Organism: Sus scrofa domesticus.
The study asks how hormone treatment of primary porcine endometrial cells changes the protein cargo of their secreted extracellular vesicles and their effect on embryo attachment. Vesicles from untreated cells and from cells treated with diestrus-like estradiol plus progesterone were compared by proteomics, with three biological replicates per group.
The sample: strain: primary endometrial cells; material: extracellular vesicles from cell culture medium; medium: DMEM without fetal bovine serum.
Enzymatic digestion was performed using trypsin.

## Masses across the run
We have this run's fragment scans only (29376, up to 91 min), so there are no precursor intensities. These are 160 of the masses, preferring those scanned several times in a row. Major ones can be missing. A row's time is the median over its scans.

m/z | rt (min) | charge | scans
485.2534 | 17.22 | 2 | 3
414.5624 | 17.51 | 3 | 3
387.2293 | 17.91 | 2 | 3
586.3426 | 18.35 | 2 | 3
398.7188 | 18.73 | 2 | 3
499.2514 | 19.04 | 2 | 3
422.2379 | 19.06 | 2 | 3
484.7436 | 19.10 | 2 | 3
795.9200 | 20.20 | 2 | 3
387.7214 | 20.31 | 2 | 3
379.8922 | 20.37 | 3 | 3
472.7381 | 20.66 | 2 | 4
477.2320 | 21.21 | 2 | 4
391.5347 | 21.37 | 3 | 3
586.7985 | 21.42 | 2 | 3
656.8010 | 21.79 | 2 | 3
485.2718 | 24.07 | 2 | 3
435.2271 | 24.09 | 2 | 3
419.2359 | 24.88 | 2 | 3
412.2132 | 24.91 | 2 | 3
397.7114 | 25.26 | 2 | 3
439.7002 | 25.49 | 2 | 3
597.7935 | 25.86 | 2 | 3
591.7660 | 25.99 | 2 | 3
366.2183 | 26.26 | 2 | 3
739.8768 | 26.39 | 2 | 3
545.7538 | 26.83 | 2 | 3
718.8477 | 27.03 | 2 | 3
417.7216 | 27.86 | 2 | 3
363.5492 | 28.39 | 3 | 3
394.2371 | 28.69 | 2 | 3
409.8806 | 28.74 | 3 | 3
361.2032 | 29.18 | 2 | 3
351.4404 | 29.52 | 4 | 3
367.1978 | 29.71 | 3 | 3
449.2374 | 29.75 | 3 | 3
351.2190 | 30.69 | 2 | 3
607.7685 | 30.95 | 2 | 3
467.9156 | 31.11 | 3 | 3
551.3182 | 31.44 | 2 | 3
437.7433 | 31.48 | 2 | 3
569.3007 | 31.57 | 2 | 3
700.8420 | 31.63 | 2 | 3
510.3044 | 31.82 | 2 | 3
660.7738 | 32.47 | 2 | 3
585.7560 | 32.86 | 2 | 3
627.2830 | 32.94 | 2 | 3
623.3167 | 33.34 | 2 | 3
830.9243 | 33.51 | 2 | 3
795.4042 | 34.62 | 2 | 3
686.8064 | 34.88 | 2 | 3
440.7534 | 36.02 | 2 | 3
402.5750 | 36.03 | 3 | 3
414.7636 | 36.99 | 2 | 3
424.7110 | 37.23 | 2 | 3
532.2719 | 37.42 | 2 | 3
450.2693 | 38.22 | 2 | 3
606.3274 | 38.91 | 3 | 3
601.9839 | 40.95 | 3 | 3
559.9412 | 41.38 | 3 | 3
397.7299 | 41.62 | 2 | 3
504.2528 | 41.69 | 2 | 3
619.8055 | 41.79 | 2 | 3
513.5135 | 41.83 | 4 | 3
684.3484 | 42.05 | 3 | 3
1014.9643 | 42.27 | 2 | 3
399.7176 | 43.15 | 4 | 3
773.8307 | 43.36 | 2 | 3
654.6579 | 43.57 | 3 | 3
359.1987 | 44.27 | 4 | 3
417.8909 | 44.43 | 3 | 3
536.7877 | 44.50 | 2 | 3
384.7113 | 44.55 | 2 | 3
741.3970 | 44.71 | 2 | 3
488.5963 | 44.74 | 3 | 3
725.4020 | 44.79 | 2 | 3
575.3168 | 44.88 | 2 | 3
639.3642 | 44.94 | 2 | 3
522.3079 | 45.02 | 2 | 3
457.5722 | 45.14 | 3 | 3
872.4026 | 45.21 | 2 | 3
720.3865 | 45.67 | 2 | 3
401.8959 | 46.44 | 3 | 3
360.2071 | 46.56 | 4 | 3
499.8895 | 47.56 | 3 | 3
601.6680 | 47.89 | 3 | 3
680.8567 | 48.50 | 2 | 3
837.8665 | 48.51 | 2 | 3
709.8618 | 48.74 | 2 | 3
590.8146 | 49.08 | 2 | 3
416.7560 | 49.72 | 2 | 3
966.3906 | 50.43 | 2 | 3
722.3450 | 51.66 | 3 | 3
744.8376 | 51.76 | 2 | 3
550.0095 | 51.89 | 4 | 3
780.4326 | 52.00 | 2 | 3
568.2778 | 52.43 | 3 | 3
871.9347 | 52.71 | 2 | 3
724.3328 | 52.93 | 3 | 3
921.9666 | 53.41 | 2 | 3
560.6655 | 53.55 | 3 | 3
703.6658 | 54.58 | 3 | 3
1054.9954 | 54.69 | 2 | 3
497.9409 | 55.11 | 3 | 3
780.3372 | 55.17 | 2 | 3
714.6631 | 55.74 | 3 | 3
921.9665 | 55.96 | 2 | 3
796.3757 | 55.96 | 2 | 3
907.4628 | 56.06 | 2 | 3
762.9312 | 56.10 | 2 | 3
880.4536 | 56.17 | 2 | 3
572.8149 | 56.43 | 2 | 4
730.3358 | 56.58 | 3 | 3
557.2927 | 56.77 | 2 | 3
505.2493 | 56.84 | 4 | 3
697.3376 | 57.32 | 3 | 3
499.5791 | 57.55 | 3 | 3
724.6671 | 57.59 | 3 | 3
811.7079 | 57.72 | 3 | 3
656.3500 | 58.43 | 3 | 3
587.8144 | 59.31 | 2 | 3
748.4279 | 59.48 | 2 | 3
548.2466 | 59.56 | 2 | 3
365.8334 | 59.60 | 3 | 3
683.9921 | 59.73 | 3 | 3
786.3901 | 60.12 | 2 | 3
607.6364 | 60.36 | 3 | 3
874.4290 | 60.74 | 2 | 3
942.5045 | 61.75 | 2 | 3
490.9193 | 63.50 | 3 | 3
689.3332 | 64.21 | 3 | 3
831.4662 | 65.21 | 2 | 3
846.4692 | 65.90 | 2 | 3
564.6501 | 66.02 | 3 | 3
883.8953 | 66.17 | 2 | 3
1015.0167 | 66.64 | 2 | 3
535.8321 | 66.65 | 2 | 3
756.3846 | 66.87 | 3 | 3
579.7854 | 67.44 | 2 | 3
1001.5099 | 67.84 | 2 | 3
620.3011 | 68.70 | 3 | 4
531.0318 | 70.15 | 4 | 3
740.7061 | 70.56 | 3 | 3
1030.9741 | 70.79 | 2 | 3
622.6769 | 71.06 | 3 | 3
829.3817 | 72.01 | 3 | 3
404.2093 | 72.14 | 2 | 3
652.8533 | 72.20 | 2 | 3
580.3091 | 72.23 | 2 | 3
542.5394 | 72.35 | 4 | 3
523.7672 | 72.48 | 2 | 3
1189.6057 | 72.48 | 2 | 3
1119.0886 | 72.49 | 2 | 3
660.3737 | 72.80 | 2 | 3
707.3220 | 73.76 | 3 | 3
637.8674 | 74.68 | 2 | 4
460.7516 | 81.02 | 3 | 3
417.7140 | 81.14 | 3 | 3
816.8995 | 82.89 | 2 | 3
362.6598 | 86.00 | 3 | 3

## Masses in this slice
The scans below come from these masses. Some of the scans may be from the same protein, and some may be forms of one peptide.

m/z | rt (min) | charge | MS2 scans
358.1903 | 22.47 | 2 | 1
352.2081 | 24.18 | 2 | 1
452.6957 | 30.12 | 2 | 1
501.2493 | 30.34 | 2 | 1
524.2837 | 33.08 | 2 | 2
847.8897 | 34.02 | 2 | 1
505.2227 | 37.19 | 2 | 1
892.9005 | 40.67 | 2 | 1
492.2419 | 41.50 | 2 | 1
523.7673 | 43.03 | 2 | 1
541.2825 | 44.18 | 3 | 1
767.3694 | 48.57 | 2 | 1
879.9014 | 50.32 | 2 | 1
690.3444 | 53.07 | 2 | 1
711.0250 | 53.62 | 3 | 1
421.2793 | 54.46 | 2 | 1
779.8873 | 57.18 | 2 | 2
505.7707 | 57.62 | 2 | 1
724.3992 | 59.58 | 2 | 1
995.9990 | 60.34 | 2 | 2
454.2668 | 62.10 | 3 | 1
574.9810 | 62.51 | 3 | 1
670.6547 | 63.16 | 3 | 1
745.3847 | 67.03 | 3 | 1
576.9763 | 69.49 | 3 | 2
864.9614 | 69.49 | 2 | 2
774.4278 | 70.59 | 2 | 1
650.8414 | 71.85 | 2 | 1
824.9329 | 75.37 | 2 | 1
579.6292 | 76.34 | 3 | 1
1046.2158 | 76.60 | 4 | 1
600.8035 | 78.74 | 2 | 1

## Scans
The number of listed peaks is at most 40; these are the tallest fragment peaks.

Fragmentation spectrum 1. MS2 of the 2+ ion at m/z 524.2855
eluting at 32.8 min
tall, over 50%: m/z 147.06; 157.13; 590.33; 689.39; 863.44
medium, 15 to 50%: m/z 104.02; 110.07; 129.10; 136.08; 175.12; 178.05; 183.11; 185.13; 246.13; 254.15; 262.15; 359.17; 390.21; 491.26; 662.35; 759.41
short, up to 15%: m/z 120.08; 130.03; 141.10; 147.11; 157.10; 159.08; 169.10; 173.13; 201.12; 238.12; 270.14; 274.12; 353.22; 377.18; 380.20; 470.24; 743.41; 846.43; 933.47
Ion assignments:
y(1) +R: 175.12
y(2) +S: 262.15
y(4) +GA: 390.21
y(5) +T: 491.26
y(6) +V: 590.33
y(7) +V: 689.39
y(8) +C[+71.0371]: 863.44
b(2) +AL: 185.13
b(3) +C[+71.0371]: 359.17
a(2): 157.13
int(TG): 159.08
int(VT-28): 173.13
int(VT-18): 183.11
int(VT): 201.12
int(C[+71.0371]V-28): 246.13
int(C[+71.0371]V): 274.12
Leading candidate: ALC[+71.0371]VVTGASR
P(correct): 90%
Source protein: Sepiapterin reductase (SPR, A0A480ZCU6)

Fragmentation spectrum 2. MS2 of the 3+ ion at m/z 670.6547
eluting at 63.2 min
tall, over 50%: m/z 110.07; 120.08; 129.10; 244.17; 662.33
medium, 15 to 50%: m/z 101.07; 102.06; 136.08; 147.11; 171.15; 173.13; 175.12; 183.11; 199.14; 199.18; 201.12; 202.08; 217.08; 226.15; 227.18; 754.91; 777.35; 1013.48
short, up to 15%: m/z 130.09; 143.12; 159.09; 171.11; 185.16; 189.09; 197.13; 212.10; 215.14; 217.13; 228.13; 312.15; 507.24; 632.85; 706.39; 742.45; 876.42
Ion assignments:
y(1) +R: 175.12
y(5): 662.33
y(6) +D: 777.35
y(7) +V: 876.42
y(8) +H: 1013.48
y(8)^2+: 507.24
b(2) +SE: 217.08
b(3)-18: 312.15
a(2): 189.09
E immonium: 102.06
H immonium: 110.07
F immonium: 120.08
Leading candidate: SELHC[+71.0371]DKLHVDPENFR
P(correct): 90%
Source protein: Hemoglobin fetal subunit beta (P02081, Bos taurus) (or a close relative), a common contaminant

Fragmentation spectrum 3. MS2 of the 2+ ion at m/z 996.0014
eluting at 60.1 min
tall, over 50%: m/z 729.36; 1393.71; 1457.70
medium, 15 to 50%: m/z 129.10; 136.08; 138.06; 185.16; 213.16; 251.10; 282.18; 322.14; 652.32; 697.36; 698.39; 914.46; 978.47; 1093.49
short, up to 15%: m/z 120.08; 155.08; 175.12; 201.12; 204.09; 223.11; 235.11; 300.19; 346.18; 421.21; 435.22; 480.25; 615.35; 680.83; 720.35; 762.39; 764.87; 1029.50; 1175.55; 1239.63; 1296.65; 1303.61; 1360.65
Ion assignments:
y(1) +R: 175.12
y(5): 615.35
y(6) +M[+15.9949]: 762.39
y(8) +TD: 978.47
y(9) +D: 1093.49
y(11) +PL: 1303.61
y(11)^2+: 652.32
y(12) +G: 1360.65
y(12)^2+: 680.83
y(13) +P: 1457.70
y(13)^2+: 729.36
y(14)^2+ +A: 764.87
b(2) +VL: 213.16
b(3) +S: 300.19
y(6)-64: 698.39
y(8)-64: 914.46
y(9)-64: 1029.50
y(11)-64: 1239.63
y(12)-64: 1296.65
y(13)-64: 1393.71
y(13)-64^2+: 697.36
y(13)-18^2+: 720.35
b(3)-18: 282.18
a(2): 185.16
int(PG): 155.08
int(LS): 201.12
int(SY-28): 223.11
int(YA): 235.11
int(SY): 251.10
int(SYA): 322.14
int(PGPLD): 480.25
Y immonium: 136.08
Leading candidate: VLSYAPGPLDTDM[+15.9949]QQIAR
P(correct): 99%
Source protein: Sepiapterin reductase (SPR, A0A480ZCU6)

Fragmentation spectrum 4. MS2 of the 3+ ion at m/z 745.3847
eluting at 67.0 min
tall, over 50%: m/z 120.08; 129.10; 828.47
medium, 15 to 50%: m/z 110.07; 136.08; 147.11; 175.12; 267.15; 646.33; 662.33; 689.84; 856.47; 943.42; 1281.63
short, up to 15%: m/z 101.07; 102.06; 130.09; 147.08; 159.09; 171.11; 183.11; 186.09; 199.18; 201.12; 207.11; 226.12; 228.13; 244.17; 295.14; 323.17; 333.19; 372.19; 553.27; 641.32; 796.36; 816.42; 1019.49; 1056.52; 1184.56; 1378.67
Ion assignments:
y(1) +R: 175.12
y(4) +SQY: 553.27
y(6) +NE: 796.36
y(7) +F: 943.42
y(8) +I: 1056.52
y(9) +Q: 1184.56
y(10) +P: 1281.63
y(10)^2+: 641.32
y(11) +P: 1378.67
y(11)^2+: 689.84
b(6): 646.33
b(7)^2+ +P: 372.19
b(8) +L: 856.47
a(8): 828.47
int(PQ): 226.12
int(PPQ): 323.17
Q immonium: 101.07
E immonium: 102.06
F immonium: 120.08
Y immonium: 136.08
Leading candidate: RPATGYPLPPQIFNESQYR
P(correct): 99%
Source protein: SH3 domain-binding glutamic acid-rich-like protein 1 (A0A8D1KWS4)

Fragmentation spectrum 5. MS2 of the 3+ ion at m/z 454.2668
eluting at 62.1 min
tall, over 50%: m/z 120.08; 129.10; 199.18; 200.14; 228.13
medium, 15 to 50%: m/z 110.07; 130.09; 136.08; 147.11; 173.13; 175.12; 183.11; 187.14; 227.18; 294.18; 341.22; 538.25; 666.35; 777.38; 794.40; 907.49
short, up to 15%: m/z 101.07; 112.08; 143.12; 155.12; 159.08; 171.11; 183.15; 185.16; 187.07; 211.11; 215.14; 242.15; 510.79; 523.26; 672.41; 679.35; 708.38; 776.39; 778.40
Ion assignments:
y(1) +K: 147.11
y(2) +F: 294.18
y(4) +DE: 538.25
y(5) +K: 666.35
y(6) +Q: 794.40
y(7) +L: 907.49
y(8)^2+ +L: 510.79
b(2) +LL: 227.18
b(3) +N: 341.22
y(1)-18: 129.10
y(1)-17: 130.09
y(6)-18: 776.39
y(6)-17: 777.38
a(2): 199.18
int(LN-28): 200.14
int(LN): 228.13
int(LQ): 242.15
Q immonium: 101.07
F immonium: 120.08
Leading candidate: LLNLLQKDEFK
P(correct): 99%
Source protein: Sepiapterin reductase (SPR, A0A480ZCU6)

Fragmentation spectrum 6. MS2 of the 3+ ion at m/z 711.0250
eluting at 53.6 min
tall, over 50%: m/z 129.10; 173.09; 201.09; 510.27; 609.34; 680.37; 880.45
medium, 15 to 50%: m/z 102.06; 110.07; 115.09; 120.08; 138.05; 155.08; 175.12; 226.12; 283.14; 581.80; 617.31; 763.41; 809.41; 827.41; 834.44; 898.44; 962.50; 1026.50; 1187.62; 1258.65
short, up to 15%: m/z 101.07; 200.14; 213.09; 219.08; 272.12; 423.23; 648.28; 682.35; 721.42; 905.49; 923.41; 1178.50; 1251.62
Ion assignments:
y(1) +R: 175.12
y(3) +TF: 423.23
y(4) +S: 510.27
y(5) +V: 609.34
y(6) +A: 680.37
y(7) +M[+15.9949]: 827.41
y(8) +A: 898.44
y(10) +GA: 1026.50
y(12) +PQ: 1251.62
b(2) +AE: 201.09
b(3) +A: 272.12
b(8): 809.41
b(9) +A: 880.45
b(12)^2+ +PQG: 581.80
b(13)^2+ +A: 617.31
y(7)-64: 763.41
y(8)-64: 834.44
y(9)-64: 905.49
y(10)-64: 962.50
y(12)-64: 1187.62
y(13)-64: 1258.65
a(2): 173.09
int(AM[+15.9949]): 219.08
int(PQ): 226.12
int(PQG): 283.14
Q immonium: 101.07
E immonium: 102.06
H immonium: 110.07
F immonium: 120.08
Leading candidate: AEATSLHVAPQGAAM[+15.9949]AVSTFR
P(correct): 99%
Source protein: Complement C8 gamma chain (C8G, A0A287AFQ4)

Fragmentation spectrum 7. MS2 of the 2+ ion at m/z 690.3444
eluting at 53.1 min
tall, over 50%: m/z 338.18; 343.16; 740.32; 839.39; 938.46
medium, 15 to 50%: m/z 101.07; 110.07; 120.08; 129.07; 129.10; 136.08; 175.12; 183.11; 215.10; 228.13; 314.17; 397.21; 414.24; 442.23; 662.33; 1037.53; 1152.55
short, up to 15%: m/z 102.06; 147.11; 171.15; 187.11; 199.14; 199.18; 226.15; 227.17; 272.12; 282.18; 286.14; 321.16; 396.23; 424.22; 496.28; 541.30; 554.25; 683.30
Ion assignments:
y(1) +R: 175.12
y(2) +Y: 338.18
y(4) +TD: 554.25
y(5) +E: 683.30
y(6) +G: 740.32
y(7) +V: 839.39
y(8) +V: 938.46
y(9) +V: 1037.53
y(10) +D: 1152.55
b(2) +GA: 129.07
b(3) +V: 228.13
b(4) +D: 343.16
b(5) +V: 442.23
b(6) +V: 541.30
y(2)-17: 321.16
b(5)-18: 424.22
a(2): 101.07
a(5): 414.24
int(VV-28): 171.15
int(VD-28): 187.11
int(VV): 199.14
int(VD): 215.10
int(AVD): 286.14
int(VDV): 314.17
E immonium: 102.06
Y immonium: 136.08
Leading candidate: GAVDVVVGETDYR
P(correct): 99%
Source protein: Complement C8 gamma chain (C8G, A0A287AFQ4)

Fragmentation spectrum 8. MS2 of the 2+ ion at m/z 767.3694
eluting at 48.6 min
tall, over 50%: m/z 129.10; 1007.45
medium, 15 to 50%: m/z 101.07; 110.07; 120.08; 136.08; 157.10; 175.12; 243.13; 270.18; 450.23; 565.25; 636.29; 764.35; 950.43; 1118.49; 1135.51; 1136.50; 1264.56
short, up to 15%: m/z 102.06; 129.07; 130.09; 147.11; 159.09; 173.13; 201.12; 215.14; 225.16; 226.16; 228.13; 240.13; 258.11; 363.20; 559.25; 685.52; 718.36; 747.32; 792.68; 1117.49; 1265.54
Ion assignments:
y(1) +R: 175.12
y(3) +ST: 363.20
y(4) +S: 450.23
y(5) +D: 565.25
y(6) +A: 636.29
y(7) +Q: 764.35
y(8) +W: 950.43
y(9) +G: 1007.45
y(10) +Q: 1135.51
y(11) +E: 1264.56
b(2) +GV: 157.10
b(3) +L: 270.18
y(7)-17: 747.32
y(10)-17: 1118.49
y(10)-18^2+: 559.25
a(2): 129.10
int(LE-28): 215.14
int(LE): 243.13
int(EQ): 258.11
Q immonium: 101.07
E immonium: 102.06
W immonium: 159.09
Leading candidate: GVLEQGWQADSSTR
P(correct): 99%
Source protein: COP9 signalosome complex subunit 8 (A0A8D1RF58)

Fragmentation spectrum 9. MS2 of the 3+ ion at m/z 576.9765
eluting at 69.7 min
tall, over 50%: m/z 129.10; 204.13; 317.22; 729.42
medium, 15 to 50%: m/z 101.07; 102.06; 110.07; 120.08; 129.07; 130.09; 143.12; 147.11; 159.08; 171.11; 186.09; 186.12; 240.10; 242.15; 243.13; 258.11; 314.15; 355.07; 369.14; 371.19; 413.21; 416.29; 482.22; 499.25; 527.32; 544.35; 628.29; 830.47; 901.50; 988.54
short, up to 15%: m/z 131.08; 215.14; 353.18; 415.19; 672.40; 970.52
Ion assignments:
y(1) +K: 147.11
y(2) +G: 204.13
y(3) +L: 317.22
y(4) +V: 416.29
y(5) +Q: 544.35
y(6) +Q: 672.40
y(7) +G: 729.42
y(8) +T: 830.47
y(9) +A: 901.50
y(10) +S: 988.54
b(2) +AG: 129.07
b(3) +L: 242.15
b(4) +E: 371.19
b(5) +Q: 499.25
b(6) +E: 628.29
y(1)-18: 129.10
y(1)-17: 130.09
y(2)-18: 186.12
y(5)-17: 527.32
y(10)-18: 970.52
b(4)-18: 353.18
b(5)-17: 482.22
a(2): 101.07
int(SA-28): 131.08
int(GL-28): 143.12
int(SA): 159.08
int(GL): 171.11
int(GQ): 186.09
int(LE-28): 215.14
int(EQ-18): 240.10
int(LE): 243.13
int(EQ): 258.11
int(GQQ): 314.15
int(GQQV): 413.21
int(TGQQ): 415.19
E immonium: 102.06
Leading candidate: AGLEQELSATGQQVLGK
P(correct): 99%
Source protein: Small integral membrane protein 22 (A0A8D1M3Y9)

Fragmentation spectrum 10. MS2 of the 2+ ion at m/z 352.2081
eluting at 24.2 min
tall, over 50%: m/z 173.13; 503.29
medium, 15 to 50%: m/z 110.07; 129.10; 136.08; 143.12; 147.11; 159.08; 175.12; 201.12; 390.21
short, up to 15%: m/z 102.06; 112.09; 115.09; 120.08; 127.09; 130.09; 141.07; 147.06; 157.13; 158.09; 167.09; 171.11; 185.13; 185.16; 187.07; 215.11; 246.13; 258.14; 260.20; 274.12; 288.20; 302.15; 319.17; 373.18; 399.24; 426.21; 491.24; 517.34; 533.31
Ion assignments:
y(1) +R: 175.12
y(3) +SG: 319.17
y(4) +A: 390.21
y(5) +L: 503.29
b(2) +SL: 201.12
y(1)-17: 158.09
y(2)-17: 215.11
y(3)-17: 302.15
y(4)-17: 373.18
a(2): 173.13
int(AS-18): 141.07
int(LA-28): 157.13
int(AS): 159.08
int(LA): 185.13
R-17 immonium: 112.09
Leading candidate: SLLASGR
P(correct): 95%
Source protein: Thiosulfate:glutathione sulfurtransferase isoform 1 (A0A480LCU5)

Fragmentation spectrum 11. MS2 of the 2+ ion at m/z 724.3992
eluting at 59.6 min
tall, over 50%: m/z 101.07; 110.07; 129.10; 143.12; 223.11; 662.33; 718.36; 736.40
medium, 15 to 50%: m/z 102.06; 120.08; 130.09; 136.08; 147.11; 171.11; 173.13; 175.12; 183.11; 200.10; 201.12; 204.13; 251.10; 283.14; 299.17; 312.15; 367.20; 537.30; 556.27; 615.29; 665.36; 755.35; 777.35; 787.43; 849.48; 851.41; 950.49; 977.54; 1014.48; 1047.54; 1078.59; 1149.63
Ion assignments:
y(1) +K: 147.11
y(3) +GY: 367.20
y(5) +GL: 537.30
y(6) +Q: 665.36
y(7) +A: 736.40
y(8) +L: 849.48
y(9) +Q: 977.54
y(10) +T: 1078.59
y(11) +A: 1149.63
b(2) +GL: 171.11
b(3) +Q: 299.17
y(1)-18: 129.10
y(1)-17: 130.09
a(2): 143.12
Q immonium: 101.07
Y immonium: 136.08
Leading candidate: GLQATQLAQGLGYK
P(correct): 99%
Source protein: Thiosulfate:glutathione sulfurtransferase isoform 1 (A0A480LCU5)

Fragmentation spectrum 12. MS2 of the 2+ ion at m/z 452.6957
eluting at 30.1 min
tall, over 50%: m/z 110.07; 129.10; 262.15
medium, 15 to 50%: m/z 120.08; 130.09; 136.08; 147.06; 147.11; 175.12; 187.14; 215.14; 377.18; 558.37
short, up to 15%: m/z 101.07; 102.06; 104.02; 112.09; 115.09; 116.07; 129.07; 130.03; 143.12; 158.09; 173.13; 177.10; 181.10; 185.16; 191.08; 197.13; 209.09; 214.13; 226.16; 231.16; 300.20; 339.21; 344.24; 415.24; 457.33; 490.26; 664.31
Ion assignments:
y(1) +R: 175.12
y(2) +S: 262.15
y(3) +D: 377.18
y(4) +L: 490.26
y(5) +C[+71.0371]: 664.31
y(1)-17: 158.09
Q immonium: 101.07
E immonium: 102.06
R-17 immonium: 112.09
Leading candidate: [-17.0265]-QEC[+71.0371]LDSR
P(correct): 90%
Source protein: Proteasome subunit alpha type (PSMA1, A0A8D1HZD4)

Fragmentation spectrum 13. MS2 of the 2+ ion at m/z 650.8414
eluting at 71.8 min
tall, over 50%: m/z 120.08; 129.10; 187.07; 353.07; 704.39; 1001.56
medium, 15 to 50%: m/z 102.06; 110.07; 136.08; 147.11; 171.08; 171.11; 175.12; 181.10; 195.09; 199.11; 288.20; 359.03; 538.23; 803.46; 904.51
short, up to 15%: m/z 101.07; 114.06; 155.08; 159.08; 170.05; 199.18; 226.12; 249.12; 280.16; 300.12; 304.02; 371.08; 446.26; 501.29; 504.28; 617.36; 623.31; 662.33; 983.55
Ion assignments:
y(1) +R: 175.12
y(2) +L: 288.20
y(4) +SE: 504.28
y(5) +L: 617.36
y(6) +S: 704.39
y(7) +V: 803.46
y(8) +T: 904.51
y(9) +P: 1001.56
y(9)^2+: 501.29
b(1) +[+42.0106]-A: 114.06
b(2) +G: 171.08
b(3) +E: 300.12
y(9)-18: 983.55
E immonium: 102.06
Leading candidate: [+42.0106]-AGEPTVSLSELR
P(correct): 99%
Source protein: Thiosulfate:glutathione sulfurtransferase isoform 1 (A0A480LCU5)

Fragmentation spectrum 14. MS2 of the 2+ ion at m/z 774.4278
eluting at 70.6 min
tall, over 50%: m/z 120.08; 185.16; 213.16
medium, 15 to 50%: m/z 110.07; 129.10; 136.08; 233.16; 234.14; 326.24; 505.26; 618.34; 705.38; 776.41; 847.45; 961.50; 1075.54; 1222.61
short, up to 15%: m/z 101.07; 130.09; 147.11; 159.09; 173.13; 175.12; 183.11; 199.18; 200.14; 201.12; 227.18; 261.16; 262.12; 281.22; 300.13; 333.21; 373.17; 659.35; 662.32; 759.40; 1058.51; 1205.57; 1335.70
Ion assignments:
y(1) +K: 147.11
y(2) +S: 234.14
y(3) +V: 333.21
y(5) +GD: 505.26
y(6) +L: 618.34
y(7) +S: 705.38
y(8) +A: 776.41
y(9) +A: 847.45
y(10) +N: 961.50
y(11) +N: 1075.54
y(12) +F: 1222.61
y(13) +L: 1335.70
b(2) +VL: 213.16
b(3) +L: 326.24
y(1)-18: 129.10
y(1)-17: 130.09
y(11)-17: 1058.51
y(13)-18^2+: 659.35
a(2): 185.16
int(SL-28): 173.13
int(SL-18): 183.11
int(LL-28): 199.18
int(SL): 201.12
int(LL): 227.18
int(LF-28): 233.16
int(LF): 261.16
int(FN): 262.12
int(NNA): 300.13
int(SLGD): 373.17
F immonium: 120.08
Leading candidate: VLLFNNAASLGDVSK
P(correct): 99%
Source protein: Sepiapterin reductase (SPR, A0A480ZCU6)

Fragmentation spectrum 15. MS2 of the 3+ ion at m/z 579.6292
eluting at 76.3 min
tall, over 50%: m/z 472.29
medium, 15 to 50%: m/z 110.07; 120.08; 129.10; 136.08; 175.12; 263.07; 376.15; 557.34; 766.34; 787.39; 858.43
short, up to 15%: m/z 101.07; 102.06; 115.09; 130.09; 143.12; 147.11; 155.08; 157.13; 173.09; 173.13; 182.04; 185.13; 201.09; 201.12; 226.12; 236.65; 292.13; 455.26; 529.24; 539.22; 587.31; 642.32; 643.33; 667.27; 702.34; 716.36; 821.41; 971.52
Ion assignments:
y(1) +R: 175.12
y(4) +PSL: 472.29
y(4)^2+: 236.65
y(5) +D: 587.31
y(6) +E: 716.36
y(7) +A: 787.39
y(8) +A: 858.43
y(9) +L: 971.52
b(2) +DM[+15.9949]: 263.07
b(3) +I: 376.15
b(4) +Y: 539.22
b(5) +Q: 667.27
b(6) +V: 766.34
y(4)-17: 455.26
int(LA-28): 157.13
int(AE-28): 173.09
int(SL-28): 173.13
int(LA): 185.13
int(AE): 201.09
int(SL): 201.12
int(YQ): 292.13
Q immonium: 101.07
E immonium: 102.06
Y immonium: 136.08
Leading candidate: DM[+15.9949]IYQVLAAEDPSLR
P(correct): 90%
Source protein: Sepiapterin reductase (SPR, A0A480ZCU6)

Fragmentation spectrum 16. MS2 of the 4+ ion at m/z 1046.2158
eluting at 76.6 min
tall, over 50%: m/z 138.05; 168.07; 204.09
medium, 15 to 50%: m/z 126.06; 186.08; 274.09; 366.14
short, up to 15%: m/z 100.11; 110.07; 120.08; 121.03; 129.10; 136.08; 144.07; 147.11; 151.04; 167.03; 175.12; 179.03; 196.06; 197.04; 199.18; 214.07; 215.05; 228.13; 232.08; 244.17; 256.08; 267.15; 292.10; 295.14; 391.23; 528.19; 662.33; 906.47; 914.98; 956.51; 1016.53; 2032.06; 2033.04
Ion assignments:
y(1) +K: 147.11
y(2) +P: 244.17
y(3) +F: 391.23
b(2) +VQ: 228.13
y(1)-18: 129.10
b(3)-18: 267.15
HexNAc fragment oxonium: 138.05
HexNAc fragment oxonium: 144.07
HexNAc-2H2O oxonium: 168.07
HexNAc-H2O oxonium: 186.08
HexNAc oxonium: 204.09
HexHexNAc oxonium: 366.14
Hex2HexNAc oxonium: 528.19
Y0^2+: 914.98
Y1^2+: 1016.53
Y1: 2032.06
int(FF): 295.14
H immonium: 110.07
F immonium: 120.08
Leading candidate: VQGANLTEDHILFFPK, glycosylated (about 2353 Da of glycan, composition uncertain)
P(correct): 90%
Source protein: Complement C8 gamma chain (C8G, A0A287AFQ4)

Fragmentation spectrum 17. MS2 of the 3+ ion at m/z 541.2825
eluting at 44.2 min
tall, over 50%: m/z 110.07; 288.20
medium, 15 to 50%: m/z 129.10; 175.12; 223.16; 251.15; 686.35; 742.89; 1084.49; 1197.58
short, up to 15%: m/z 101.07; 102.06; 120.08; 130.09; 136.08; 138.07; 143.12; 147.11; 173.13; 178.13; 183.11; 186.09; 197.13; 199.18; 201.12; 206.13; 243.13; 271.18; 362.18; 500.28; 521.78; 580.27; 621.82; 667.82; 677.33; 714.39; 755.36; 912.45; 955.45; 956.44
Ion assignments:
y(1) +R: 175.12
y(2) +L: 288.20
y(4) +PD: 500.28
y(9)^2+: 521.78
y(11)^2+ +AE: 621.82
y(12)^2+ +E: 686.35
y(13)^2+ +L: 742.89
b(2) +HL: 251.15
b(5) +EAE: 580.27
b(12)^2+: 667.82
y(2)-17: 271.18
y(8)-17: 912.45
y(12)-18^2+: 677.33
b(3)-18: 362.18
a(2): 223.16
int(LE): 243.13
E immonium: 102.06
H immonium: 110.07
Leading candidate: HLEAELGSERPDLR
P(correct): 99%
Source protein: Sepiapterin reductase (SPR, A0A480ZCU6)

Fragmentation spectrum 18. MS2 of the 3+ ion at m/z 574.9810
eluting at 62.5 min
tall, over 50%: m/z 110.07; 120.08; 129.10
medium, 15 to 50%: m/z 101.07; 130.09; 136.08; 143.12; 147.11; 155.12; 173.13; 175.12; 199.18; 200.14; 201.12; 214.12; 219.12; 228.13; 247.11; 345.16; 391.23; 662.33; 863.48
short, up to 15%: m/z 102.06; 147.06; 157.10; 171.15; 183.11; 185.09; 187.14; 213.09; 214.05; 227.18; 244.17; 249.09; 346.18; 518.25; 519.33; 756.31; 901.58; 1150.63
Ion assignments:
y(1) +K: 147.11
y(3) +PF: 391.23
y(4) +K: 519.33
y(7) +C[+71.0371]AV: 863.48
y(10) +SSI: 1150.63
b(2) +M[+15.9949]V: 247.11
b(3) +V: 346.18
y(1)-18: 129.10
y(1)-17: 130.09
b(2)-64: 183.11
a(2): 219.12
int(C[+71.0371]AV): 345.16
F immonium: 120.08
Leading candidate: M[+15.9949]VVNISSIC[+71.0371]AVKPFK
P(correct): 90%
Source protein: Sepiapterin reductase (SPR, A0A480ZCU6)

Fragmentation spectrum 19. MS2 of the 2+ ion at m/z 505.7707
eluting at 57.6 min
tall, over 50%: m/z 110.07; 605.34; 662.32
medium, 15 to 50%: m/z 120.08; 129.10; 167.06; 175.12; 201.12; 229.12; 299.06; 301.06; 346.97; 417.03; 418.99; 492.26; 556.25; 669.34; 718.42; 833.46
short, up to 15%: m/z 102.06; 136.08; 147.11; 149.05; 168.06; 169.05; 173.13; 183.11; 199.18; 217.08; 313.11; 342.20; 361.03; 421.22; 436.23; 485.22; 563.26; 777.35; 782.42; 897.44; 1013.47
Ion assignments:
y(1) +R: 175.12
y(3) +YM[+15.9949]: 485.22
y(4) +A: 556.25
y(5) +L: 669.34
y(6) +I: 782.42
y(7) +D: 897.44
b(2) +LD: 229.12
b(3) +I: 342.20
y(3)-64: 421.22
y(4)-64: 492.26
y(5)-64: 605.34
y(6)-64: 718.42
a(2): 201.12
Y immonium: 136.08
Leading candidate: LDILAYM[+15.9949]R
P(correct): 99%
Source protein: Glutathione peroxidase (A0A8D1MGB1)

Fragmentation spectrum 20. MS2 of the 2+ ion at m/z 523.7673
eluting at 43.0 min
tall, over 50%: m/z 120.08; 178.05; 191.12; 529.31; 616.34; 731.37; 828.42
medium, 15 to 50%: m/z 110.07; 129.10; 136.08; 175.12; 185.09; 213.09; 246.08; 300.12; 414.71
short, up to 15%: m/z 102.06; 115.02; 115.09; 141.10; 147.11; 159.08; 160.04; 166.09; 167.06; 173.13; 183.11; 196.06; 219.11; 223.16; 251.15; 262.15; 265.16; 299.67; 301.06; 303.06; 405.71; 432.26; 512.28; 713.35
Ion assignments:
y(1) +R: 175.12
y(2) +S: 262.15
y(4) +GL: 432.26
y(5) +P: 529.31
y(5)^2+: 265.16
y(6) +S: 616.34
y(7) +D: 731.37
y(8) +P: 828.42
y(8)^2+: 414.71
b(2) +AF: 219.11
y(5)-17: 512.28
y(6)-18^2+: 299.67
y(7)-18: 713.35
y(8)-18^2+: 405.71
a(2): 191.12
int(SP): 185.09
int(PD): 213.09
int(PDS): 300.12
F immonium: 120.08
Leading candidate: AFPDSPGLSR
P(correct): 99%
Source protein: Sepiapterin reductase (SPR, A0A480ZCU6)

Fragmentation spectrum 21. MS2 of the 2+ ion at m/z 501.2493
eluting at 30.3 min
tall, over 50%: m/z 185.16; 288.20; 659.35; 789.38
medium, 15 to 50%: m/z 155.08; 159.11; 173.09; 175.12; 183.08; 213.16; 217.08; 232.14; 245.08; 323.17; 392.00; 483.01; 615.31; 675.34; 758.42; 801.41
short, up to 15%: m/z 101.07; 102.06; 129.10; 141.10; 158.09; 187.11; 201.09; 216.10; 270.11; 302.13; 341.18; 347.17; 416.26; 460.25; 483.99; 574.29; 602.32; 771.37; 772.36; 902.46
Ion assignments:
y(1) +R: 175.12
y(2) +L: 288.20
y(5) +DPD: 615.31
y(7) +SV: 801.41
b(2) +EA: 201.09
y(1)-17: 158.09
b(2)-18: 183.08
b(3)-18: 270.11
a(1): 102.06
a(2): 173.09
int(SVD): 302.13
Leading candidate: EASVDPDLR
P(correct): 98%
Source protein: Sepiapterin reductase (SPR, A0A480ZCU6)

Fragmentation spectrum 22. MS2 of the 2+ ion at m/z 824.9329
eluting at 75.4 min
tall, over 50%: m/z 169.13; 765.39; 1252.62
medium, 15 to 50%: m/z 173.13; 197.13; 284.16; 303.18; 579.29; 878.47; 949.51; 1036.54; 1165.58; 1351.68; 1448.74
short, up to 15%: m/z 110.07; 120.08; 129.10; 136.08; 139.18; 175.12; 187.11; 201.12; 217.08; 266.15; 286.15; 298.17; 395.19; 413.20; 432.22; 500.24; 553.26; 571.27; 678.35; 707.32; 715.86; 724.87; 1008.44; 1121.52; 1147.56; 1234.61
Ion assignments:
y(1) +R: 175.12
y(2) +Q: 303.18
y(3) +E: 432.22
y(4) +F: 579.29
y(5) +V: 678.35
y(6) +S: 765.39
y(7) +L: 878.47
y(8) +A: 949.51
y(9) +S: 1036.54
y(10) +E: 1165.58
y(11) +S: 1252.62
y(12) +V: 1351.68
y(13) +P: 1448.74
y(13)^2+: 724.87
b(2) +SL: 201.12
b(3) +P: 298.17
y(2)-17: 286.15
y(10)-18: 1147.56
y(11)-18: 1234.61
y(13)-18^2+: 715.86
a(2): 173.13
int(PV-28): 169.13
int(VS): 187.11
int(PV): 197.13
int(SE): 217.08
int(PVS-18): 266.15
int(PVS): 284.16
int(PVSE): 413.20
int(PVSES): 500.24
int(PVSESA): 571.27
F immonium: 120.08
Leading candidate: SLPVSESALSVFEQR
P(correct): 99%
Source protein: Complement C8 gamma chain (C8G, A0A287AFQ4)

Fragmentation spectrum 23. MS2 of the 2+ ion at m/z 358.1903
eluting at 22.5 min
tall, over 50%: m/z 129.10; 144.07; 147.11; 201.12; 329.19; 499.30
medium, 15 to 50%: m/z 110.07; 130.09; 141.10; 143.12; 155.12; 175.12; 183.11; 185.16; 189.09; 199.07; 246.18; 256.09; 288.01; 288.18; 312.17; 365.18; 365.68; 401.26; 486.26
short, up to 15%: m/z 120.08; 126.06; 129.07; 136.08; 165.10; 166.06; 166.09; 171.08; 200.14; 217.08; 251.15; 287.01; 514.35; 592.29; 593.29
Ion assignments: no ion series assigned
Leading candidate: no confident match

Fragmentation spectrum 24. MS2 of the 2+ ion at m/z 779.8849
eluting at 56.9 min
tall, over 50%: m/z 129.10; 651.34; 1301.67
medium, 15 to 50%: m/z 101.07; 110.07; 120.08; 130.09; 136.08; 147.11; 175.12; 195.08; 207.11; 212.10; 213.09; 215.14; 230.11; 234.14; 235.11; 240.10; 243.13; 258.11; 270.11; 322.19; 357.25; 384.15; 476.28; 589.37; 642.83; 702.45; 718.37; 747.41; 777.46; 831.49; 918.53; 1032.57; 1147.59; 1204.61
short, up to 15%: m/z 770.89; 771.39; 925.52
Ion assignments:
y(1) +R: 175.12
y(4) +STL: 476.28
y(5) +L: 589.37
y(6) +I: 702.45
y(7) +E: 831.49
y(8) +S: 918.53
y(9) +N: 1032.57
y(10) +D: 1147.59
y(11) +G: 1204.61
y(12) +P: 1301.67
y(12)^2+: 651.34
b(2) +QE: 258.11
y(12)-17^2+: 642.83
b(2)-18: 240.10
a(1): 101.07
a(2): 230.11
parent-18^2+: 770.89
int(TL): 215.14
int(EI): 243.13
int(PGD): 270.11
int(PGDN): 384.15
parent-18^2+ isotope: 771.39
Leading candidate: QEPGDNSEILSTLR
P(correct): 90%
Source protein: Glutathione peroxidase (A0A8D1MGB1)

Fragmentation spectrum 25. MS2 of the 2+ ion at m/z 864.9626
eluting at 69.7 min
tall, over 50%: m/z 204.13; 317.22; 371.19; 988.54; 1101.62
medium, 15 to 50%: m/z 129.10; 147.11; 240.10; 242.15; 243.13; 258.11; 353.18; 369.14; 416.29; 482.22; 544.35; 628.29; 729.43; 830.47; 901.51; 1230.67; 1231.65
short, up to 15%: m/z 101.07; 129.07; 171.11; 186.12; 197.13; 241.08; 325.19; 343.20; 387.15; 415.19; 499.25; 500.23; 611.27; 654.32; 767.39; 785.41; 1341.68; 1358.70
Same neutral mass as scan 9, at another charge and at about the same time. Recurring here: scan 9's y(2), y(3), y(4), y(5), y(7), y(8), y(9) and y(10).
Ion assignments:
y(1) +K: 147.11
y(2) +G: 204.13
y(3) +L: 317.22
y(4) +V: 416.29
y(5) +Q: 544.35
y(7) +GQ: 729.43
y(8) +T: 830.47
y(9) +A: 901.51
y(10) +S: 988.54
y(11) +L: 1101.62
y(12) +E: 1230.67
b(2) +AG: 129.07
b(3) +L: 242.15
b(4) +E: 371.19
b(5) +Q: 499.25
b(6) +E: 628.29
y(1)-18: 129.10
y(2)-18: 186.12
b(4)-18: 353.18
b(5)-17: 482.22
b(6)-17: 611.27
a(2): 101.07
a(4): 343.20
int(GL): 171.11
int(EQ-18): 240.10
int(LE): 243.13
int(EQ): 258.11
int(EQE-18): 369.14
int(EQE): 387.15
int(TGQQ): 415.19
Leading candidate: AGLEQELSATGQQVLGK
P(correct): 99%
Source protein: Small integral membrane protein 22 (A0A8D1M3Y9)

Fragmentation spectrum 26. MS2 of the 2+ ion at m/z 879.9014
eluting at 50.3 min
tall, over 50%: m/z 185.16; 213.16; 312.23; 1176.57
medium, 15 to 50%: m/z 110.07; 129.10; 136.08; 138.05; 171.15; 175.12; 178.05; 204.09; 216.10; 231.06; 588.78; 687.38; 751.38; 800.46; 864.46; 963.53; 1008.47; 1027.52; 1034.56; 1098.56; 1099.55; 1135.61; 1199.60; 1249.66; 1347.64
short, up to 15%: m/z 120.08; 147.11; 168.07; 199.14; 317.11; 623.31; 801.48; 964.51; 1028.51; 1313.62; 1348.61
Ion assignments:
y(1) +R: 175.12
y(5): 623.31
y(6) +Q: 751.38
y(7) +L: 864.46
y(8) +Y: 1027.52
y(9) +A: 1098.56
y(10) +T: 1199.60
b(2) +DD: 231.06
y(6)-64: 687.38
y(7)-64: 800.46
y(8)-64: 963.53
y(9)-64: 1034.56
y(10)-64: 1135.61
y(11)-64: 1249.66
Y immonium: 136.08
Leading candidate: DDSQNTAYLQM[+15.9949]TSLR
P(correct): 99%
Source protein: IgG heavy chain (IGHG, L8B149)

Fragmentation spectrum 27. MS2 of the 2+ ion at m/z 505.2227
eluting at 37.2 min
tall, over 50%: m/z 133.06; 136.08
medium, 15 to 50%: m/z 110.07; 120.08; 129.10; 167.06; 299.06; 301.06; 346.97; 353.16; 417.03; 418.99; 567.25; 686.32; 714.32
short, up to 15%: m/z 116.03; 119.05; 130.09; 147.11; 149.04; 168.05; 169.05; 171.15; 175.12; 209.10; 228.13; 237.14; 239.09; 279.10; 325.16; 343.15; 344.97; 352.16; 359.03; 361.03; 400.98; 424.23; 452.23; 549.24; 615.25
Ion assignments:
y(1) +N: 133.06
b(4): 353.16
b(5) +V: 452.23
b(6) +D: 567.25
b(7) +F: 714.32
y(1)-17: 116.03
y(2)-17: 279.10
b(6)-18: 549.24
a(4): 325.16
a(5): 424.23
a(7): 686.32
int(AH): 209.10
int(HV): 237.14
int(HVD): 352.16
H immonium: 110.07
F immonium: 120.08
Y immonium: 136.08
Leading candidate: SGAHVDFYN
P(correct): 99%
Source protein: Sepiapterin reductase (SPR, A0A480ZCU6)

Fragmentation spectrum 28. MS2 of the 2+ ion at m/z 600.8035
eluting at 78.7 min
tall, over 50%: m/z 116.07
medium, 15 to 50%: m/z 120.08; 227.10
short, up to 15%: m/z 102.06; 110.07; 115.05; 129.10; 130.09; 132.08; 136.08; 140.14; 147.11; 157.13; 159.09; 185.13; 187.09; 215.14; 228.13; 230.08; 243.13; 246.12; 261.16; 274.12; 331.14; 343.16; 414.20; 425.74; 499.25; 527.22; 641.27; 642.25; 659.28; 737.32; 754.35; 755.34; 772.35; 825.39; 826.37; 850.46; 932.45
Ion assignments:
y(1) +P: 116.07
b(2) +SW: 274.12
b(3) +G: 331.14
b(6) +VDN: 659.28
b(7) +L: 772.35
y(2)-18: 227.10
b(5)-18: 527.22
b(6)-18: 641.27
b(6)-17: 642.25
b(7)-18: 754.35
b(7)-17: 755.34
b(8)-18: 825.39
b(8)-17: 826.37
a(2): 246.12
int(LA-28): 157.13
int(LA): 185.13
int(LE-28): 215.14
int(NL): 228.13
int(DN): 230.08
int(LE): 243.13
int(DNL): 343.16
int(DNLA): 414.20
E immonium: 102.06
W immonium: 159.09
Leading candidate: SWGVDNLALEP
P(correct): 75%
Source protein: Small integral membrane protein 22 (A0A8D1M3Y9), if the peptide is right

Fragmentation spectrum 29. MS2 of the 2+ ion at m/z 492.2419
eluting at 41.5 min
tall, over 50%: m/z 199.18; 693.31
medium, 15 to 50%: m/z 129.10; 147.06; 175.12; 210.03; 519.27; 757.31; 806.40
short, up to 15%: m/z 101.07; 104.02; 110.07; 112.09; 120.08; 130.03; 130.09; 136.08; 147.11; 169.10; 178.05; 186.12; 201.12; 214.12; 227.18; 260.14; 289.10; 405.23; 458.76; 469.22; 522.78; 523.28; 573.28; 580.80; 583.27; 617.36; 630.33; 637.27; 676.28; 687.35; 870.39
Ion assignments:
y(1) +R: 175.12
y(3) +FM[+15.9949]: 469.22
y(4) +N: 583.27
y(5) +C[+71.0371]: 757.31
y(6) +L: 870.39
b(2) +LL: 227.18
y(3)-64: 405.23
y(4)-64: 519.27
y(5)-64: 693.31
y(6)-64: 806.40
a(2): 199.18
R-17 immonium: 112.09
F immonium: 120.08
Leading candidate: LLC[+71.0371]NFM[+15.9949]R
P(correct): 90%
Source protein: Proteasome subunit alpha type (PSMA1, A0A8D1HZD4)

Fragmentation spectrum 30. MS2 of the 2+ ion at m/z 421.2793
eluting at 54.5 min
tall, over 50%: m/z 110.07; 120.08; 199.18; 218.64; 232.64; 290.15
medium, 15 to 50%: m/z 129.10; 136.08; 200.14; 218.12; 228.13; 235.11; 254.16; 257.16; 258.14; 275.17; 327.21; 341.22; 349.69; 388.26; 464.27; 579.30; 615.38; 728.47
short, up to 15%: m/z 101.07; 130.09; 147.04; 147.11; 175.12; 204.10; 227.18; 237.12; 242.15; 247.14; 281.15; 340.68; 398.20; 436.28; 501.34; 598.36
Compared with scan 5, this peptide measures about 519.23 Da lighter. Shared peaks include that scan's b(2), b(3) and y(1). Shifted by that mass: scan 5's y(6) to 275.17 (y(2) here), y(7) to 388.26 (y(3) here).
Ion assignments:
y(1) +K: 147.11
y(2) +Q: 275.17
y(3) +L: 388.26
y(4) +L: 501.34
y(5) +N: 615.38
y(6) +L: 728.47
b(2) +LL: 227.18
b(3) +N: 341.22
y(1)-18: 129.10
y(1)-17: 130.09
y(2)-18: 257.16
y(2)-17: 258.14
y(5)-17: 598.36
a(2): 199.18
Q immonium: 101.07
Leading candidate: LLNLLQK
P(correct): 99%
Source protein: Sepiapterin reductase (SPR, A0A480ZCU6)

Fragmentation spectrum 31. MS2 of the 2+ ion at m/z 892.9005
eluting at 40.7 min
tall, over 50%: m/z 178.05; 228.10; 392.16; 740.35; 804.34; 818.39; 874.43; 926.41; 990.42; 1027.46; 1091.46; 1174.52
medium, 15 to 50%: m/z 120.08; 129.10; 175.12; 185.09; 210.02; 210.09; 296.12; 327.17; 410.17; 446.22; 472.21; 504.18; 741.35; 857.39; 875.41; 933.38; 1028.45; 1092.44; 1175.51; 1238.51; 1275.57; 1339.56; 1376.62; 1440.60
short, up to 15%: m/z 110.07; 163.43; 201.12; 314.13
Ion assignments:
y(1) +R: 175.12
y(6): 804.34
y(7) +E: 933.38
y(8) +G: 990.42
y(9) +T: 1091.46
y(10) +F: 1238.51
y(12) +TT: 1440.60
y(15)^2+ +SSV: 857.39
b(5): 446.22
b(13): 1339.56
y(8)-64: 926.41
y(9)-64: 1027.46
y(11)-64: 1275.57
y(12)-64: 1376.62
b(3)-18: 228.10
b(4)-18: 327.17
b(12)-18: 1174.52
b(12)-17: 1175.51
F immonium: 120.08
Leading candidate: ASSVTTFTGEPNM[+15.9949]C[+71.0371]PR
P(correct): 90%
Source protein: Cysteine rich protein 2 (CRIP2, A0A8D1EN00)

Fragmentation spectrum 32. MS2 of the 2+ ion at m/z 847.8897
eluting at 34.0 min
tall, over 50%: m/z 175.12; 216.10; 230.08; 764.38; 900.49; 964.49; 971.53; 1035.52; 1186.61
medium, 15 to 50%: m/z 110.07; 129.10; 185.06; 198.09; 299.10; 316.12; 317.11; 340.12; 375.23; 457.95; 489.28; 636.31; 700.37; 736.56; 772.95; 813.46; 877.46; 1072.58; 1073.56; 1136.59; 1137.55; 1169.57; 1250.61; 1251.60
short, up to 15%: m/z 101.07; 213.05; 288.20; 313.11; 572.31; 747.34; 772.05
Ion assignments:
y(1) +R: 175.12
y(2) +L: 288.20
y(3) +S: 375.23
y(4) +N: 489.28
y(5) +M[+15.9949]: 636.31
y(6) +Q: 764.38
y(7) +L: 877.46
y(8) +S: 964.49
y(9) +A: 1035.52
y(11) +NT: 1250.61
b(2) +DN: 230.08
b(3) +S: 317.11
y(5)-64: 572.31
y(6)-64: 700.37
y(6)-17: 747.34
y(7)-64: 813.46
y(8)-64: 900.49
y(9)-64: 971.53
y(11)-64: 1186.61
b(2)-17: 213.05
b(3)-18: 299.10
int(SQ-18): 198.09
int(SQ): 216.10
Q immonium: 101.07
Leading candidate: DNSQNTASLQM[+15.9949]NSLR
P(correct): 75%

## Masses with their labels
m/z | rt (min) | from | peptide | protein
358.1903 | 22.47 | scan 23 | unknown | -
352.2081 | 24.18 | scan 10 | SLLASGR | Thiosulfate:glutathione sulfurtransferase isoform 1 (A0A480LCU5)
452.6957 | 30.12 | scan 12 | [-17.0265]-QEC[+71.0371]LDSR | PSMA1
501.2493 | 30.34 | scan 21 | EASVDPDLR | SPR
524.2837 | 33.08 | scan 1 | ALC[+71.0371]VVTGASR | SPR
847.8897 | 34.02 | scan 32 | DNSQNTASLQM[+15.9949]NSLR (uncertain) | -
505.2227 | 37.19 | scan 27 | SGAHVDFYN | SPR
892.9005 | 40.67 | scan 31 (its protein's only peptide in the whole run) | ASSVTTFTGEPNM[+15.9949]C[+71.0371]PR | CRIP2 (rests on one peptide)
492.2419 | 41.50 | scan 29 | LLC[+71.0371]NFM[+15.9949]R | PSMA1
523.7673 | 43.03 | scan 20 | AFPDSPGLSR | SPR
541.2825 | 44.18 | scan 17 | HLEAELGSERPDLR | SPR
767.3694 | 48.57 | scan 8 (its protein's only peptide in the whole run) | GVLEQGWQADSSTR | COP9 signalosome complex subunit 8 (A0A8D1RF58) (rests on one peptide)
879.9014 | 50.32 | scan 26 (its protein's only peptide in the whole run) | DDSQNTAYLQM[+15.9949]TSLR | IGHG (rests on one peptide)
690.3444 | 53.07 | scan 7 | GAVDVVVGETDYR | C8G
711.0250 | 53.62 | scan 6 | AEATSLHVAPQGAAM[+15.9949]AVSTFR | C8G
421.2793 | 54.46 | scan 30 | LLNLLQK | SPR
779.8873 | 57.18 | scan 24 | QEPGDNSEILSTLR | Glutathione peroxidase (A0A8D1MGB1)
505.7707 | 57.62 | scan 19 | LDILAYM[+15.9949]R | Glutathione peroxidase (A0A8D1MGB1)
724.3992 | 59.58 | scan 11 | GLQATQLAQGLGYK | Thiosulfate:glutathione sulfurtransferase isoform 1 (A0A480LCU5)
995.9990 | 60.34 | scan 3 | VLSYAPGPLDTDM[+15.9949]QQIAR | SPR
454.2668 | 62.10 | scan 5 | LLNLLQKDEFK | SPR
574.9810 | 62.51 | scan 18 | M[+15.9949]VVNISSIC[+71.0371]AVKPFK | SPR
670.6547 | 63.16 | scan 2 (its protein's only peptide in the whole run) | SELHC[+71.0371]DKLHVDPENFR | Hemoglobin fetal subunit beta (P02081) of Bos taurus (or a close relative), a contaminant (rests on one peptide)
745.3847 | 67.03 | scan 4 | RPATGYPLPPQIFNESQYR | SH3 domain-binding glutamic acid-rich-like protein 1 (A0A8D1KWS4)
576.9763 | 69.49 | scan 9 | AGLEQELSATGQQVLGK | Small integral membrane protein 22 (A0A8D1M3Y9)
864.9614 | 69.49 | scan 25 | AGLEQELSATGQQVLGK | Small integral membrane protein 22 (A0A8D1M3Y9)
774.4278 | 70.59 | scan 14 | VLLFNNAASLGDVSK | SPR
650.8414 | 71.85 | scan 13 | [+42.0106]-AGEPTVSLSELR | Thiosulfate:glutathione sulfurtransferase isoform 1 (A0A480LCU5)
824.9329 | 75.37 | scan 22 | SLPVSESALSVFEQR | C8G
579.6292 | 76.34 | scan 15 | DM[+15.9949]IYQVLAAEDPSLR | SPR
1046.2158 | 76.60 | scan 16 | VQGANLTEDHILFFPK plus an N-glycan near 2353 Da; its composition is open | C8G
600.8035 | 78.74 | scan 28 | SWGVDNLALEP (uncertain) | Small integral membrane protein 22 (A0A8D1M3Y9), if the peptide is right

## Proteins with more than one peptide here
- Scans 1, 3, 5, 14, 15, 17, 18, 20, 21, 27 and 30: 11 peptides of Sepiapterin reductase (SPR, A0A480ZCU6). These scans cover residues 14-23, 55-68, 101-115, 147-171, 184-225 and 247-266 of its 266 residues.
- Scans 6, 7, 16 and 22: 4 peptides of Complement C8 gamma chain (C8G, A0A287AFQ4). These scans cover residues 98-118, 149-161 and 182-212 of its 257 residues.
- Scans 10, 11 and 13: 3 peptides of Thiosulfate:glutathione sulfurtransferase isoform 1 (A0A480LCU5). These scans cover residues 24-42 and 107-120 of its 137 residues.
- Scans 12 and 29: 2 peptides of Proteasome subunit alpha type (PSMA1, A0A8D1HZD4). These scans cover residues 89-102 of its 269 residues.
- Scans 19 and 24: 2 peptides of Glutathione peroxidase (A0A8D1MGB1). These scans cover residues 108-121 and 210-217 of its 227 residues.